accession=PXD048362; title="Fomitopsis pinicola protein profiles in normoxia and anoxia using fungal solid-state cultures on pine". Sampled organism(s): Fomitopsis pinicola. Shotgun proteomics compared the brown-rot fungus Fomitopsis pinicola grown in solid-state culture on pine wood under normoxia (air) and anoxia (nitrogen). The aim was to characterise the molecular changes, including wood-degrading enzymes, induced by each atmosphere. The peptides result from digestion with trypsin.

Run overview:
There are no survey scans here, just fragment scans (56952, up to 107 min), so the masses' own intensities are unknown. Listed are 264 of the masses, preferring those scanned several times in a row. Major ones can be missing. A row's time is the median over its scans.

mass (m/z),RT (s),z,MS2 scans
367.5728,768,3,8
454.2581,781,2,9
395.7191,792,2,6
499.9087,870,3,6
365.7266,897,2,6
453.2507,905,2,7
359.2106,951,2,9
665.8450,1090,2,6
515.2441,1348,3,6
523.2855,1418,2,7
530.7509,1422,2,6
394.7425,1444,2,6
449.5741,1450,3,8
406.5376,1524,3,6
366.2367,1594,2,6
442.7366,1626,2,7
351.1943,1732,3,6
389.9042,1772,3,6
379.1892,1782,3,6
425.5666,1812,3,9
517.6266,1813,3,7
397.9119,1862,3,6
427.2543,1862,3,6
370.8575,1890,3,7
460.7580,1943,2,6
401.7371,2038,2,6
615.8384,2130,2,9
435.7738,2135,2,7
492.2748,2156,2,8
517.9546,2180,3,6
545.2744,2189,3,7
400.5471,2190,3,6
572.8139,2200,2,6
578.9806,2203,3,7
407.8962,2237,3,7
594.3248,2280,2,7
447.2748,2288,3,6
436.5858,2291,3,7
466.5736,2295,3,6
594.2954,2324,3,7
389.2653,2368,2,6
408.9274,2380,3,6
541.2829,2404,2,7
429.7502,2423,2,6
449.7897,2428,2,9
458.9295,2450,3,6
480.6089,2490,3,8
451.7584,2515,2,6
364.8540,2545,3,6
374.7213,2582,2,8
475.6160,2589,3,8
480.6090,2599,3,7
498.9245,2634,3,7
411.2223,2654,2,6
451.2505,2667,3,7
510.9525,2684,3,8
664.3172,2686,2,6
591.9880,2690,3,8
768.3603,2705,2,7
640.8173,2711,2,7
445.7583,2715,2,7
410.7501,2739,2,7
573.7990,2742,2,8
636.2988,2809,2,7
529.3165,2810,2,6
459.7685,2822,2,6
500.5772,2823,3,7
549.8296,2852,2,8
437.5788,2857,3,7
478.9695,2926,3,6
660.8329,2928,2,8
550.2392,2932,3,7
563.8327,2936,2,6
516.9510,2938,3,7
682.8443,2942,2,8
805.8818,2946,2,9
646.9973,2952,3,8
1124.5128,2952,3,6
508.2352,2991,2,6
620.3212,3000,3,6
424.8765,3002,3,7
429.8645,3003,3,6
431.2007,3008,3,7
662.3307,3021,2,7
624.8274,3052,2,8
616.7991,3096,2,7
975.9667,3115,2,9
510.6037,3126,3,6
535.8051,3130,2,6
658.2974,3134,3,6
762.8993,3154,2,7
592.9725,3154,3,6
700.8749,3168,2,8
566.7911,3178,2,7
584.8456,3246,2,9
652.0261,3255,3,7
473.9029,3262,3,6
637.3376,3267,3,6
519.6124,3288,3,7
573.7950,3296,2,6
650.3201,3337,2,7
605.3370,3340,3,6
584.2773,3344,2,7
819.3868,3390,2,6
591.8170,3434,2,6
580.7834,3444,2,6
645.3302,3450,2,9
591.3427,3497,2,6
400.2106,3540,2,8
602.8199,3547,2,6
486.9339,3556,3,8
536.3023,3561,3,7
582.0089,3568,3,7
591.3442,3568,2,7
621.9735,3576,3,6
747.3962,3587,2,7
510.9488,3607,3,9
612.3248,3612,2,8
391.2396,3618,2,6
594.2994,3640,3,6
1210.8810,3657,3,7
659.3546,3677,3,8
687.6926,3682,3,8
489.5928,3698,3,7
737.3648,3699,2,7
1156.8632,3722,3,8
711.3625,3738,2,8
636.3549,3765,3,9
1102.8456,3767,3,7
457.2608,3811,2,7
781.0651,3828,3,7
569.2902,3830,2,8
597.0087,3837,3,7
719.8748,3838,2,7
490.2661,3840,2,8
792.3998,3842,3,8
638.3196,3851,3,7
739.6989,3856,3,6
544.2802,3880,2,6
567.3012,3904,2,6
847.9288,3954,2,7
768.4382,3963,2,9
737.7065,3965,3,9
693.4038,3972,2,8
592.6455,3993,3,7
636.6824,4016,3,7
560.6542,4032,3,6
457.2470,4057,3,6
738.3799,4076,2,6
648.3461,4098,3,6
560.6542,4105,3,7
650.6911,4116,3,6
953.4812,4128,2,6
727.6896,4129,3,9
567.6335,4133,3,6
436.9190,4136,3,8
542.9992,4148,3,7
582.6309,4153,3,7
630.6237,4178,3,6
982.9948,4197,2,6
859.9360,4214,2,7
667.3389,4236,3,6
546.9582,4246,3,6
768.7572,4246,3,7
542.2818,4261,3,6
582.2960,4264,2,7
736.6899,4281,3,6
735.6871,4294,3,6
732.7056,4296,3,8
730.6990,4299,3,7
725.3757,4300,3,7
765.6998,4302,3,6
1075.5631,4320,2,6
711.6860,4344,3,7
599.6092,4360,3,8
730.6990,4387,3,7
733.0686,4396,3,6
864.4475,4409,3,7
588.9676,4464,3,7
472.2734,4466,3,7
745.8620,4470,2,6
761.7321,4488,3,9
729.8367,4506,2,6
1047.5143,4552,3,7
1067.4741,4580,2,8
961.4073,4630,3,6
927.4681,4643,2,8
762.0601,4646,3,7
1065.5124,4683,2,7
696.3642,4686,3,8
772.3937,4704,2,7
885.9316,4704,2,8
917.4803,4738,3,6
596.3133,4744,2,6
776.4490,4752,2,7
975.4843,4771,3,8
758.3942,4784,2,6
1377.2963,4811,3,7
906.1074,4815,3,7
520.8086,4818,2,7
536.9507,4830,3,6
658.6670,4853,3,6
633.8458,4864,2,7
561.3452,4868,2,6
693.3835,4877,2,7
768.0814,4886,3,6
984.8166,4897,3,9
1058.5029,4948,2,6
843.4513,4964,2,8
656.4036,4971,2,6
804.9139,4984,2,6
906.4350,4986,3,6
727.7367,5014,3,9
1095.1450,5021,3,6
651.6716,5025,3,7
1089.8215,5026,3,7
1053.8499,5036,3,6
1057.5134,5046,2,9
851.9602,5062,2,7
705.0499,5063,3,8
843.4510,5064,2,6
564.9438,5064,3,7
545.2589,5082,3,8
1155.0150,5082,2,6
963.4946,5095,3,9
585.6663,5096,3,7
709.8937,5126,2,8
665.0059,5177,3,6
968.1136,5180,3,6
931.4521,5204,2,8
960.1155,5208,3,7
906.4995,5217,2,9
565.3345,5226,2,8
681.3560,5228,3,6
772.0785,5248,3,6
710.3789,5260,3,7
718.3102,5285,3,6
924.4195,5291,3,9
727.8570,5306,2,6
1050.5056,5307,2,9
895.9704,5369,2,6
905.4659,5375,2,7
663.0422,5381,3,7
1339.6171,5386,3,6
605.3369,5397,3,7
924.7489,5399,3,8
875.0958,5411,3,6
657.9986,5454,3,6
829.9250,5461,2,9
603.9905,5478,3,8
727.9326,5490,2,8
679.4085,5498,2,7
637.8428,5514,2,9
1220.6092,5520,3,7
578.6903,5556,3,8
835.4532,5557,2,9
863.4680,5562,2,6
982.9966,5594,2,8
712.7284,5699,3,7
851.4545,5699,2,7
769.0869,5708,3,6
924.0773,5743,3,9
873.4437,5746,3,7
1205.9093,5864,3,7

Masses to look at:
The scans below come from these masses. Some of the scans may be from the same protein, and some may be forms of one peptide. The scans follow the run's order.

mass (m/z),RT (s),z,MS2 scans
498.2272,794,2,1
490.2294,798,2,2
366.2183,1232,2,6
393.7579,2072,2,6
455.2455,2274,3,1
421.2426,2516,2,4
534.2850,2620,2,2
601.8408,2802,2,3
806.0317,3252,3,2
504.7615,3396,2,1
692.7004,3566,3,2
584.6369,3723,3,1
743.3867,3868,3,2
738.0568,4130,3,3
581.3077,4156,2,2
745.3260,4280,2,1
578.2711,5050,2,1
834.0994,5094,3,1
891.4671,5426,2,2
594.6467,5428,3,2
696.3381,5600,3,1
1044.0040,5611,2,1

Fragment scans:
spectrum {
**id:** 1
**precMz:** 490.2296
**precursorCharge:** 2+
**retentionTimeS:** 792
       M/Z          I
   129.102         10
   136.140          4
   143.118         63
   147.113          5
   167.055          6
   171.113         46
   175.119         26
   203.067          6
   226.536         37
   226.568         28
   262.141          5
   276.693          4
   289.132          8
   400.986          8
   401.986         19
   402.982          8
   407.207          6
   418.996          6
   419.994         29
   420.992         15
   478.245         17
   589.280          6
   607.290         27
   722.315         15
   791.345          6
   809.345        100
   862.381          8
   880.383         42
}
Assignments:
a2 143.118
b2 171.113
y1 175.119
internal-SD 203.067
y2-17 289.132
y3 407.207
y4 478.245
y5-18 589.280
y5 607.290
y6 722.315
y7 809.345
y8-18 862.381
y8 880.383
Best candidate: VASDEATMR
Confidence: high, 99%
Not ruled out: -
From: Importin N-terminal domain-containing protein (FOMPIDRAFT_1012966, S8ELB4, Fomitopsis schrenkii)

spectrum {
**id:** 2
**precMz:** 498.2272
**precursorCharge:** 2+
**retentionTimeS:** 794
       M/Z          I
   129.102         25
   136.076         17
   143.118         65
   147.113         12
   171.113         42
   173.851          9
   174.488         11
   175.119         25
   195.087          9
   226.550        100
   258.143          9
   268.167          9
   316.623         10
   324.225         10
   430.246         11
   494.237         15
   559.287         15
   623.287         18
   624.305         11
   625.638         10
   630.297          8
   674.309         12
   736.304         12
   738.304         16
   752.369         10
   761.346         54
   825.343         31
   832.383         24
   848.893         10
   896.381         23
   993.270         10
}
Relative to scan 1, this peptide measures about 16.00 Da heavier. Shared peaks include scan 1's b2 and y1. Moved by the same mass: scan 1's y4 to 494.237, y5 to 623.287, y6 to 738.304, y7 to 825.343, y8 to 896.381.
Assignments:
a2 143.118
b2 171.113
y1 175.119
b3 258.143
y4 494.237
y5-64 559.287
y5 623.287
b7 674.309
y6 738.304
y7-64 761.346
y7 825.343
y8-64 832.383
y8 896.381
Best candidate: VASDEATM[Oxidation]R
Confidence: high, 99%
Not ruled out: -
From: Importin N-terminal domain-containing protein (FOMPIDRAFT_1012966, S8ELB4, Fomitopsis schrenkii)

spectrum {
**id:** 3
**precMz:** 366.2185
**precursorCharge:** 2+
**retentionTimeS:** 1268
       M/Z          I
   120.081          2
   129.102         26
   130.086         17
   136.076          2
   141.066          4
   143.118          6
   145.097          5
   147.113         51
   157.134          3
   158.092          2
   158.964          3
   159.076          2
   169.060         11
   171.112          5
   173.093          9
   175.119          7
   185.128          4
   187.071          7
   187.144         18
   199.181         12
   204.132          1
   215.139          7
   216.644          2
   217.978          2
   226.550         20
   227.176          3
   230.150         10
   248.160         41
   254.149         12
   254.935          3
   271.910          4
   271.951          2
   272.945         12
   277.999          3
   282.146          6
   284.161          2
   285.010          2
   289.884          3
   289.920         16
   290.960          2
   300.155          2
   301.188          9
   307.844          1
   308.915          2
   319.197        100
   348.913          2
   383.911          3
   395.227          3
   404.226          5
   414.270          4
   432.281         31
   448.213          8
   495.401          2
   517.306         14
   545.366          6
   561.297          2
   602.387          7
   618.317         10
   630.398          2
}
Assignments:
y1-18 129.102
y1-17 130.086
internal-GL-28 143.118
internal-AT-28 145.097
y1 147.113
internal-IA-28 157.134
a2 159.076
b2-18 169.060
internal-GL 171.112
internal-AT 173.093
internal-IA 185.128
b2 187.071
internal-LI-28 199.181
y4^2 216.644
internal-LI 227.176
y2-18 230.150
y2 248.160
b3-18 282.146
b3 300.155
y3-18 301.188
y3 319.197
b4-18 395.227
y4-18 414.270
y4 432.281
y5 545.366
y6 602.387
Best candidate: EGLIATK
Confidence: fairly high, 95%
Not ruled out: -
From: Importin N-terminal domain-containing protein (FOMPIDRAFT_1012966, S8ELB4, Fomitopsis schrenkii)

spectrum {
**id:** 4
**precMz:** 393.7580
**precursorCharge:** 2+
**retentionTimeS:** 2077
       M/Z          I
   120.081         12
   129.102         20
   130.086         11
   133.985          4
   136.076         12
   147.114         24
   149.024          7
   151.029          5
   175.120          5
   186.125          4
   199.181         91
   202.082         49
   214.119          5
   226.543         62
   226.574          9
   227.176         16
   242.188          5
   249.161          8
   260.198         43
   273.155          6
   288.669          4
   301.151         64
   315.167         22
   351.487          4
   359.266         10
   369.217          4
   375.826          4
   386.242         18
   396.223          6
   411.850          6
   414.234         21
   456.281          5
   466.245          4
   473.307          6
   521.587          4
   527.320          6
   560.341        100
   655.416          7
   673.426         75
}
Assignments:
y1-18 129.102
y1-17 130.086
y1 147.114
internal-NV-28 186.125
a2 199.181
internal-SN 202.082
internal-NV 214.119
b2 227.176
y2-18 242.188
y2 260.198
internal-SNV 301.151
internal-LSN 315.167
y3 359.266
internal-LSNV 414.234
y4-17 456.281
y4 473.307
b5 527.320
y5 560.341
y6-18 655.416
y6 673.426
Best candidate: ILSNVLK
Confidence: high, 98%
Not ruled out: -
From: Importin N-terminal domain-containing protein (FOMPIDRAFT_1012966, S8ELB4, Fomitopsis schrenkii)

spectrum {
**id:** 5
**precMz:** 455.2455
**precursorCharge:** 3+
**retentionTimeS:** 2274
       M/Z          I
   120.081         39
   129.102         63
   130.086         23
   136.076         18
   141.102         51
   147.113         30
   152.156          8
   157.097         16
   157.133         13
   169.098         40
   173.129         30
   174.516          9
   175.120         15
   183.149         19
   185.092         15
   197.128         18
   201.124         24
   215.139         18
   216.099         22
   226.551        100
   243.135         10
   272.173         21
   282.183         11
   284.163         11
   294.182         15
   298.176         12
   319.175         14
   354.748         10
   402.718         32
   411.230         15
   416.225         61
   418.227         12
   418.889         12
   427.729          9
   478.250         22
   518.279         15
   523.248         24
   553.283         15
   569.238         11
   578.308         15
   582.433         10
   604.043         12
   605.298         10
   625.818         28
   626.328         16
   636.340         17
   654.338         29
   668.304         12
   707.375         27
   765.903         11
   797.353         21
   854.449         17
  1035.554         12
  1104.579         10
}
Assignments:
Imm-F 120.081
y1-18 129.102
y1-17 130.086
y1 147.113
a2 173.129
b2 201.124
y2 294.182
y6-17^2 402.718
y6^2 411.230
y8^2 518.279
y10^2 625.818
y8 1035.554
Best candidate: ISQVDEREIFK
Confidence: high, 99%
Not ruled out: -
From: Importin N-terminal domain-containing protein (FOMPIDRAFT_1012966, S8ELB4, Fomitopsis schrenkii)
Likely interfering peptide: LPSLTTVTHPSGR (3+, m/z 455.92): y1 175.120, b3 298.176, y3 319.175, y4 416.225, y5 553.283, y6 654.338, y8 854.449

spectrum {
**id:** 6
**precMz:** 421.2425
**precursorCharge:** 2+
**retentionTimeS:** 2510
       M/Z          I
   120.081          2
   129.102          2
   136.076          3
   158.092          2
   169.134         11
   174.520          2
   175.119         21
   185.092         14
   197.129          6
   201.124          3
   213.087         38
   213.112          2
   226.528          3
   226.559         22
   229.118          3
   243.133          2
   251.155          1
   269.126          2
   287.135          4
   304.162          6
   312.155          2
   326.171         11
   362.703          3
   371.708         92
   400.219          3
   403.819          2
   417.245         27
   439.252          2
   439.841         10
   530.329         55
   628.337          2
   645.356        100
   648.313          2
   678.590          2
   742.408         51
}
Assignments:
y1-17 158.092
a2 169.134
y1 175.119
internal-PD-28 185.092
b2 197.129
internal-DI-28 201.124
internal-PD 213.087
internal-DI 229.118
internal-LE 243.133
y2-17 287.135
y2 304.162
b3 312.155
internal-PDI 326.171
y6-18^2 362.703
y6^2 371.708
y3-17 400.219
y3 417.245
internal-PDIL 439.252
y4 530.329
y5 645.356
y6 742.408
Best candidate: VPDILER
Confidence: high, 99%
Not ruled out: -
From: Importin N-terminal domain-containing protein (FOMPIDRAFT_1012966, S8ELB4, Fomitopsis schrenkii)

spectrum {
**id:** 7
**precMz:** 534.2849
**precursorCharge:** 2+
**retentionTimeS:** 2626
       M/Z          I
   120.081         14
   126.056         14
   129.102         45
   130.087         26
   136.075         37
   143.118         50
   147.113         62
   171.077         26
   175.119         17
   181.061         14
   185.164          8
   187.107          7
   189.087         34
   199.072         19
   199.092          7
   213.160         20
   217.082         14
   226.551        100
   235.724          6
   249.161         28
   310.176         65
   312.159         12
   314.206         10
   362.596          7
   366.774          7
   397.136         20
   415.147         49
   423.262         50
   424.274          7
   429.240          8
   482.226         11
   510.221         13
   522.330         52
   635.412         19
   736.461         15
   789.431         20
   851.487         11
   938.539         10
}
Assignments:
y1-18 129.102
y1-17 130.087
Imm-Y 136.075
y1 147.113
internal-IV-28 185.164
a2 189.087
b2-18 199.072
internal-IV 213.160
b2 217.082
y2 310.176
internal-TIV 314.206
b4-18 415.147
y3 423.262
y4 522.330
y5 635.412
y6 736.461
y7 851.487
Best candidate: ESDTIVLYK
Confidence: high, 99%
Not ruled out: -
From: Importin N-terminal domain-containing protein (FOMPIDRAFT_1012966, S8ELB4, Fomitopsis schrenkii)

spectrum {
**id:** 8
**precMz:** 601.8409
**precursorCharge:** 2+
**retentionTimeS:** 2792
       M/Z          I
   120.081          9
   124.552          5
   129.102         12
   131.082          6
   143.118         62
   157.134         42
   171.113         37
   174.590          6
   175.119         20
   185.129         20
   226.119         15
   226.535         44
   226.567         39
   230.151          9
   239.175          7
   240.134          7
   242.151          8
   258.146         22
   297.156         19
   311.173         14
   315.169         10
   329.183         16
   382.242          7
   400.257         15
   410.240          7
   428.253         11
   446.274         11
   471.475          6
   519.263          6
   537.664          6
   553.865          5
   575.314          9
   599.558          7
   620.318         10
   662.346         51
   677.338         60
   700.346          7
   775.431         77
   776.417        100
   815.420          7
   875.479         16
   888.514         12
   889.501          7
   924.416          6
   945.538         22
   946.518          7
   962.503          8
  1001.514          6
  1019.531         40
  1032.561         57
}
Assignments:
a2 143.118
b2 171.113
y1 175.119
a3 230.151
b3-18 240.134
b3 258.146
b4-18 297.156
b4 315.169
a5 400.257
b5-18 410.240
b5 428.253
y4 446.274
y5 575.314
y6 662.346
y7 775.431
y8 888.514
y9 945.538
y10 1032.561
Best candidate: AVSGIISETVAR
Confidence: high, 99%
Not ruled out: -
From: Importin N-terminal domain-containing protein (FOMPIDRAFT_1012966, S8ELB4, Fomitopsis schrenkii)
Likely interfering peptide: ALGSVVGTAC[Carbamidomethyl]LR (2+, m/z 602.33): b2 185.129, b3 242.151, b4 329.183, y5 620.318, y6 677.338, y8 875.479, y9 962.503, y10 1019.531

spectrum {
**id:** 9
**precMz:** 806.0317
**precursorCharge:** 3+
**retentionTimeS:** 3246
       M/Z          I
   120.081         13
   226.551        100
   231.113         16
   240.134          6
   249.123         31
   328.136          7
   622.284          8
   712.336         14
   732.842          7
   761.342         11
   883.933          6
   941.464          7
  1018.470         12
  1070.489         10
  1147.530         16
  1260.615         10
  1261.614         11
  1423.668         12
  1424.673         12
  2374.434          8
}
Assignments:
Imm-F 120.081
a2 249.123
y10-17^2 622.284
y11^2 712.336
y6 761.342
y14^2 883.933
y8 1018.470
y18^2 1070.489
y9 1147.530
y10 1260.615
y10 13C 1261.614
y11 1423.668
y11 13C 1424.673
Best candidate: EFSGDNTELYLEEKEEEAQR
Confidence: fairly high, 90%
Not ruled out: -
From: Importin N-terminal domain-containing protein (FOMPIDRAFT_1012966, S8ELB4, Fomitopsis schrenkii)

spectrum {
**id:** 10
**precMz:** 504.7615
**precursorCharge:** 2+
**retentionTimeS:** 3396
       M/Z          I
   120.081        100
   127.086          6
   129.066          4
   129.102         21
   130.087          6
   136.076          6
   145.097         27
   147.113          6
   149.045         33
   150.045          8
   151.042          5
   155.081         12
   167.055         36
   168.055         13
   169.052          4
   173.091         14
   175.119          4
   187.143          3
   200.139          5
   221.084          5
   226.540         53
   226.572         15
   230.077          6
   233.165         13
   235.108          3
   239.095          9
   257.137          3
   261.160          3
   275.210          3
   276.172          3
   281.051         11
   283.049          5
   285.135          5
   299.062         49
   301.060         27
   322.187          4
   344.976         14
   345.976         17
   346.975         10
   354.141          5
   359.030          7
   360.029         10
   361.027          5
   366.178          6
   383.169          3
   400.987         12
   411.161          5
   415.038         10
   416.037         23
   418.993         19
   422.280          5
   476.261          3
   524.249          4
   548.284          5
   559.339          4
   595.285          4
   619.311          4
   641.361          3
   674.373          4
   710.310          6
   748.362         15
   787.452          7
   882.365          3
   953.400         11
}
Assignments:
Imm-F 120.081
y1 175.119
a2 233.165
b2 261.160
y2 322.187
y4 548.284
y6 748.362
Best candidate: FLEAPEFR
Confidence: high, 98%
Not ruled out: -
From: Importin N-terminal domain-containing protein (FOMPIDRAFT_1012966, S8ELB4, Fomitopsis schrenkii)

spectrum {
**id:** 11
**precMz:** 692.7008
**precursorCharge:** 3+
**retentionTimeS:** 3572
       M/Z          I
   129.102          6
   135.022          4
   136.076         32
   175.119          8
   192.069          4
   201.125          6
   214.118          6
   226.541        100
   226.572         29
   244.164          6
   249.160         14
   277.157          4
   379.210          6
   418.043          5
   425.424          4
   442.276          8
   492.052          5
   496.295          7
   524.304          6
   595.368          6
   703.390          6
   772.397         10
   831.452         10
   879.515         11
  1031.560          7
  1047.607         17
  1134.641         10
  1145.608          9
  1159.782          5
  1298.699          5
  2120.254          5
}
Assignments:
Imm-Y 136.076
y1 175.119
a2 249.160
b2 277.157
y4 496.295
y10^2 524.304
y5 595.368
y8 879.515
y10 1047.607
y11 1134.641
Best candidate: LYNTSTVYSPAGNLVAIHR
Confidence: fairly high, 90%
Not ruled out: -
From: CN hydrolase domain-containing protein (FOMPIDRAFT_1119459, S8FU94, Fomitopsis schrenkii)

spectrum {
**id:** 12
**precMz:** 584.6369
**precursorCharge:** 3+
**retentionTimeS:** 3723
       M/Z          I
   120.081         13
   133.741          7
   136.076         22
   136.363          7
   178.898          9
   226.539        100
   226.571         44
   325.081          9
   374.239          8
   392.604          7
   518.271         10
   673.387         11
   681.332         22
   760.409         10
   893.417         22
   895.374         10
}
Assignments:
Imm-F 120.081
Imm-Y 136.076
y4 374.239
b4 518.271
y7 673.387
b5 681.332
y8 760.409
b7 893.417
Best candidate: RFDVYPDVSEGIAVGK
Confidence: fairly high, 90%
Not ruled out: -
From: CN hydrolase domain-containing protein (FOMPIDRAFT_1119459, S8FU94, Fomitopsis schrenkii)

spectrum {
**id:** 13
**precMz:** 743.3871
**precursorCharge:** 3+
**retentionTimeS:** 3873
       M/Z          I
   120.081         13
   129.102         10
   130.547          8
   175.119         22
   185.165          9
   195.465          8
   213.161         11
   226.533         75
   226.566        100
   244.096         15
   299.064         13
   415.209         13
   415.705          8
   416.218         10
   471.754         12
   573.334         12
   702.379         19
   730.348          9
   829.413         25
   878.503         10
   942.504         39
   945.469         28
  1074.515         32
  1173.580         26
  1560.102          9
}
Assignments:
y1 175.119
internal-VL-28 185.165
internal-VL 213.161
internal-EN 244.096
b7^2 415.209
y7^2 416.218
b8^2 471.754
y5 573.334
y6 702.379
b6 730.348
b7 829.413
b8-64 878.503
b8 942.504
y8 945.469
y9 1074.515
y10 1173.580
Best candidate: M[Oxidation]VKPEEVLIVENEEGEIVR
Confidence: high, 99%
Not ruled out: -
From: Importin N-terminal domain-containing protein (FOMPIDRAFT_1012966, S8ELB4, Fomitopsis schrenkii)

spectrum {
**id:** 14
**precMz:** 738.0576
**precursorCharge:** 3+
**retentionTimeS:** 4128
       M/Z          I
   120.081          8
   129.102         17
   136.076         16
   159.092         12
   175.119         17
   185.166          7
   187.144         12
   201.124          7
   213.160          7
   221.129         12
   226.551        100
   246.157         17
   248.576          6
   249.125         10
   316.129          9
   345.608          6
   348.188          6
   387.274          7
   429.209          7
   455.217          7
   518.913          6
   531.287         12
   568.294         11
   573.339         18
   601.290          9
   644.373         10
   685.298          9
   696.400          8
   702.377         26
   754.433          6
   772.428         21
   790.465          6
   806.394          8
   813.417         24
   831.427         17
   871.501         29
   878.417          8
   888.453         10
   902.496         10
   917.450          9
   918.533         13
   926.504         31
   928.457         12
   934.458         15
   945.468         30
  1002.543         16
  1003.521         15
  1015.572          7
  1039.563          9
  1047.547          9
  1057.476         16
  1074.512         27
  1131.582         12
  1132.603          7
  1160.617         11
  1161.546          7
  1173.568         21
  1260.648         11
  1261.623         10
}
Relative to scan 13, the neutral mass is about 15.99 Da lighter. Recurring here: scan 13's y1, y5, y6, y8, y9 and y10. Moved by the same mass: that scan's b7 to 813.417, b8 to 926.504.
Assignments:
y1 175.119
y3 387.274
internal-PEEV 455.217
y5 573.339
y6 702.377
b7 813.417
y7 831.427
b8 926.504
y8 945.468
y9-17 1057.476
y9 1074.512
y10 1173.568
Best candidate: MVKPEEVLIVENEEGEIVR
Confidence: high, 99%
Not ruled out: -
From: Importin N-terminal domain-containing protein (FOMPIDRAFT_1012966, S8ELB4, Fomitopsis schrenkii)

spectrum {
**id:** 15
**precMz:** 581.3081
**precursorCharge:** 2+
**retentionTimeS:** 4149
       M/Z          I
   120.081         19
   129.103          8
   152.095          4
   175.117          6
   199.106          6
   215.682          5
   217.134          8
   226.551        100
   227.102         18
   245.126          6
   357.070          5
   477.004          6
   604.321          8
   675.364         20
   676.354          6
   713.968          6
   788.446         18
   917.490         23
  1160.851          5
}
Assignments:
Imm-F 120.081
y1 175.117
a2 217.134
b2 245.126
y5 604.321
y6 675.364
y7 788.446
y8 917.490
Best candidate: FPELAMINAR
Confidence: high, 99%
Not ruled out: -
From: CN hydrolase domain-containing protein (FOMPIDRAFT_1119459, S8FU94, Fomitopsis schrenkii)

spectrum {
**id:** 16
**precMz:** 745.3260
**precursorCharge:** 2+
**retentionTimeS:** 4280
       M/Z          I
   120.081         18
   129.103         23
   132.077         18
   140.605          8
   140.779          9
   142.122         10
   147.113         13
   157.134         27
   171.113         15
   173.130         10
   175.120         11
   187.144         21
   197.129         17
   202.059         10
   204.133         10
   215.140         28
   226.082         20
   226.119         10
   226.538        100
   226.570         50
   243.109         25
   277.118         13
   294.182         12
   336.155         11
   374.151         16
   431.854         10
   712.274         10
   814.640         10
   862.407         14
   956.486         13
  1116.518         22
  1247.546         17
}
Assignments:
Imm-F 120.081
y1-18 129.103
y1 147.113
b2-17 226.082
b2 243.109
y2 294.182
b3 374.151
y10 1247.546
Best candidate: NQMC[Carbamidomethyl]GEFSEIFK
Confidence: fairly high, 90%
Not ruled out: -
From: Importin N-terminal domain-containing protein (FOMPIDRAFT_1012966, S8ELB4, Fomitopsis schrenkii)

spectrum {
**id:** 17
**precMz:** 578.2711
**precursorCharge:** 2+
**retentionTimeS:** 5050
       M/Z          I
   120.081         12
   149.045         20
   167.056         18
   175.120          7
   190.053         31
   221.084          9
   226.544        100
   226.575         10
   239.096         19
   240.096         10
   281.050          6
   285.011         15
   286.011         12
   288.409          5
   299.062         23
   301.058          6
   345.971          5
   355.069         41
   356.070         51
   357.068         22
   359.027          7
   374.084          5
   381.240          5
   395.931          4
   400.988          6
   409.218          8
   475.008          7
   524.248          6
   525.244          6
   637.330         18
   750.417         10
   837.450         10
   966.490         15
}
Assignments:
Imm-F 120.081
y1 175.120
b1 190.053
y3 409.218
y4 524.248
y5 637.330
y6 750.417
y7 837.450
y8 966.490
Best candidate: [Acetyl]-M[Oxidation]ESILDFSR
Confidence: high, 99%
Not ruled out: -
From: Importin N-terminal domain-containing protein (FOMPIDRAFT_1012966, S8ELB4, Fomitopsis schrenkii)

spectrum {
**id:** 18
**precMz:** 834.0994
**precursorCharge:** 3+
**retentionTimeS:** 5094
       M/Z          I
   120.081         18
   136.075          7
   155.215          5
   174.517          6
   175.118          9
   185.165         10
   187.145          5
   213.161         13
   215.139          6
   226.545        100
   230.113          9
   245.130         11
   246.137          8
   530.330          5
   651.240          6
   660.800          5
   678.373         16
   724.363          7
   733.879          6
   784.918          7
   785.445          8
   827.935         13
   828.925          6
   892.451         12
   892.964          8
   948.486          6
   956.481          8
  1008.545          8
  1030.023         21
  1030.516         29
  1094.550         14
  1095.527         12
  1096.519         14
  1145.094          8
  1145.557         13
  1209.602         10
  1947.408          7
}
Assignments:
Imm-F 120.081
y1 175.118
a2 185.165
b2 213.161
y4 530.330
y11^2 678.373
y14^2 827.935
y15^2 892.451
y16^2 956.481
y17^2 1030.023
b9 1030.516
b10 1145.557
Best candidate: VLTQFQESPDAWTRVPDILER
Confidence: fairly high, 90%
Not ruled out: -
From: Importin N-terminal domain-containing protein (FOMPIDRAFT_1012966, S8ELB4, Fomitopsis schrenkii)

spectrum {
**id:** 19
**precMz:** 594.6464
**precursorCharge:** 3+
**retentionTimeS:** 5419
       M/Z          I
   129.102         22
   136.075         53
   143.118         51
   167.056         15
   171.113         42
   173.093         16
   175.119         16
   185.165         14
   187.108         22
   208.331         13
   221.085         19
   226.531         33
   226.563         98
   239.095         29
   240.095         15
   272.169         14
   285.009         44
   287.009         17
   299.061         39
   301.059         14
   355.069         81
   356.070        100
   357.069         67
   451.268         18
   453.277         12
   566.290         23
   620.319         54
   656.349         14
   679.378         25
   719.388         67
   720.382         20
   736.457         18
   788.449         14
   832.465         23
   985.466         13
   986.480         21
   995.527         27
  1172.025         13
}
Assignments:
Imm-Y 136.075
a2 143.118
b2 171.113
y1 175.119
y2 272.169
y5 620.319
b7 656.349
y6 719.388
y7 832.465
y8 995.527
Best candidate: AVVASDIMYIVGQYPR
Confidence: high, 99%
Not ruled out: -
From: Importin N-terminal domain-containing protein (FOMPIDRAFT_1012966, S8ELB4, Fomitopsis schrenkii)

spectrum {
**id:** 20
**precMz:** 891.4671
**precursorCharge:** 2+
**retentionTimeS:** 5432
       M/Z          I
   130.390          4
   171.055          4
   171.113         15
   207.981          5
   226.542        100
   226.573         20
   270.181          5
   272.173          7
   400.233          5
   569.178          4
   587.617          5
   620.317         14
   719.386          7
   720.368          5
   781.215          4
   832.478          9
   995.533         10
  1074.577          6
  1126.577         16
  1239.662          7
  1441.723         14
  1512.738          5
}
Same neutral mass as scan 19, in a different charge state and at about the same time. The peaks in common include that scan's b2, y2, y5, y6, y7 and y8.
Assignments:
b2 171.113
b3 270.181
y2 272.173
y5 620.317
y6 719.386
y7 832.478
y8 995.533
y9 1126.577
y10 1239.662
y12 1441.723
y13 1512.738
Best candidate: AVVASDIMYIVGQYPR
Confidence: high, 99%
Not ruled out: -
From: Importin N-terminal domain-containing protein (FOMPIDRAFT_1012966, S8ELB4, Fomitopsis schrenkii)

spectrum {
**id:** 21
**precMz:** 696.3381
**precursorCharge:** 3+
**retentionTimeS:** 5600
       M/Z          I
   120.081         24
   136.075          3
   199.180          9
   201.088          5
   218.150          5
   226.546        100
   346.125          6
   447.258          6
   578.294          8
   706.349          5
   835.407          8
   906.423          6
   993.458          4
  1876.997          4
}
Assignments:
Imm-F 120.081
a2 199.180
y2 218.150
internal-SEE 346.125
y4 447.258
y5 578.294
y6 706.349
y7 835.407
y8 906.423
y9 993.458
Best candidate: LLSEEIFDFSAEQMTQAK
Confidence: fairly high, 90%
Not ruled out: -
From: Importin N-terminal domain-containing protein (FOMPIDRAFT_1012966, S8ELB4, Fomitopsis schrenkii)

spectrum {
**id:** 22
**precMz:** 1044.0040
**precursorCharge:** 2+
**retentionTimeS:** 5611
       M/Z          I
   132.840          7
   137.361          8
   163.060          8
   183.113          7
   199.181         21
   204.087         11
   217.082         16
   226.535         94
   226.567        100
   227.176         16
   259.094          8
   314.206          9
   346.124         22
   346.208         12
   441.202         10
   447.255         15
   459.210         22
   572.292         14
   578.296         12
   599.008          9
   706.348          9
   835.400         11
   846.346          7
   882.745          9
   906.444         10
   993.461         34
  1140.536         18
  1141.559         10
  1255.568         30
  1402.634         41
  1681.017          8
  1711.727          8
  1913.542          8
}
Same neutral mass as scan 21, in a different charge state and at about the same time. The peaks in common include that scan's y4, y5, y6, y7, y8 and y9.
Assignments:
a2 199.181
internal-SE 217.082
b2 227.176
internal-EE 259.094
b3 314.206
internal-SEE 346.124
y3 346.208
y4 447.255
internal-LSEE 459.210
b5 572.292
y5 578.296
y6 706.348
y7 835.400
y8 906.444
y9 993.461
y10 1140.536
y11 1255.568
y12 1402.634
Best candidate: LLSEEIFDFSAEQMTQAK
Confidence: high, 99%
Not ruled out: -
From: Importin N-terminal domain-containing protein (FOMPIDRAFT_1012966, S8ELB4, Fomitopsis schrenkii)

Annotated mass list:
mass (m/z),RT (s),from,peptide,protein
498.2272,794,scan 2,VASDEATM[Oxidation]R,Importin N-terminal domain-containing protein (S8ELB4)
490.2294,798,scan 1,VASDEATMR,Importin N-terminal domain-containing protein (S8ELB4)
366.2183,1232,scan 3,EGLIATK,Importin N-terminal domain-containing protein (S8ELB4)
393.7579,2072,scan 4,ILSNVLK,Importin N-terminal domain-containing protein (S8ELB4)
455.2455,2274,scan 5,ISQVDEREIFK,Importin N-terminal domain-containing protein (S8ELB4)
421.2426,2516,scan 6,VPDILER,Importin N-terminal domain-containing protein (S8ELB4)
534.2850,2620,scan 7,ESDTIVLYK,Importin N-terminal domain-containing protein (S8ELB4)
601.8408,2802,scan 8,AVSGIISETVAR,Importin N-terminal domain-containing protein (S8ELB4)
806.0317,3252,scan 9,EFSGDNTELYLEEKEEEAQR,Importin N-terminal domain-containing protein (S8ELB4)
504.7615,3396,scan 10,FLEAPEFR,Importin N-terminal domain-containing protein (S8ELB4)
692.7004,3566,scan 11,LYNTSTVYSPAGNLVAIHR,CN hydrolase domain-containing protein (S8FU94)
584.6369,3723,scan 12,RFDVYPDVSEGIAVGK,CN hydrolase domain-containing protein (S8FU94)
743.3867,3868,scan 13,M[Oxidation]VKPEEVLIVENEEGEIVR,Importin N-terminal domain-containing protein (S8ELB4)
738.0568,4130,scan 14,MVKPEEVLIVENEEGEIVR,Importin N-terminal domain-containing protein (S8ELB4)
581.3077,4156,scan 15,FPELAMINAR,CN hydrolase domain-containing protein (S8FU94)
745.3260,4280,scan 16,NQMC[Carbamidomethyl]GEFSEIFK,Importin N-terminal domain-containing protein (S8ELB4)
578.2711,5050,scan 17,[Acetyl]-M[Oxidation]ESILDFSR,Importin N-terminal domain-containing protein (S8ELB4)
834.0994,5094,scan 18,VLTQFQESPDAWTRVPDILER,Importin N-terminal domain-containing protein (S8ELB4)
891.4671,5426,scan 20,AVVASDIMYIVGQYPR,Importin N-terminal domain-containing protein (S8ELB4)
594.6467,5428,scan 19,AVVASDIMYIVGQYPR,Importin N-terminal domain-containing protein (S8ELB4)
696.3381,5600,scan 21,LLSEEIFDFSAEQMTQAK,Importin N-terminal domain-containing protein (S8ELB4)
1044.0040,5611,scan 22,LLSEEIFDFSAEQMTQAK,Importin N-terminal domain-containing protein (S8ELB4)

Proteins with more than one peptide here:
- Scans 1, 2, 3, 4, 5, 6, 7, 8, 9, 10, 13, 14, 16, 17, 18, 19, 20, 21 and 22: 15 peptides of Importin N-terminal domain-containing protein (FOMPIDRAFT_1012966, S8ELB4, Fomitopsis schrenkii). These scans cover residues 1-9, 37-57, 101-109, 161-178, 184-195, 242-249, 345-355, 420-438, 443-451, 540-555, 678-684, 714-732 and 1021-1040 of its 1068 residues.
- Scans 11, 12 and 15: 3 peptides of CN hydrolase domain-containing protein (FOMPIDRAFT_1119459, S8FU94, Fomitopsis schrenkii). These scans cover residues 123-141, 188-197 and 295-310 of its 310 residues.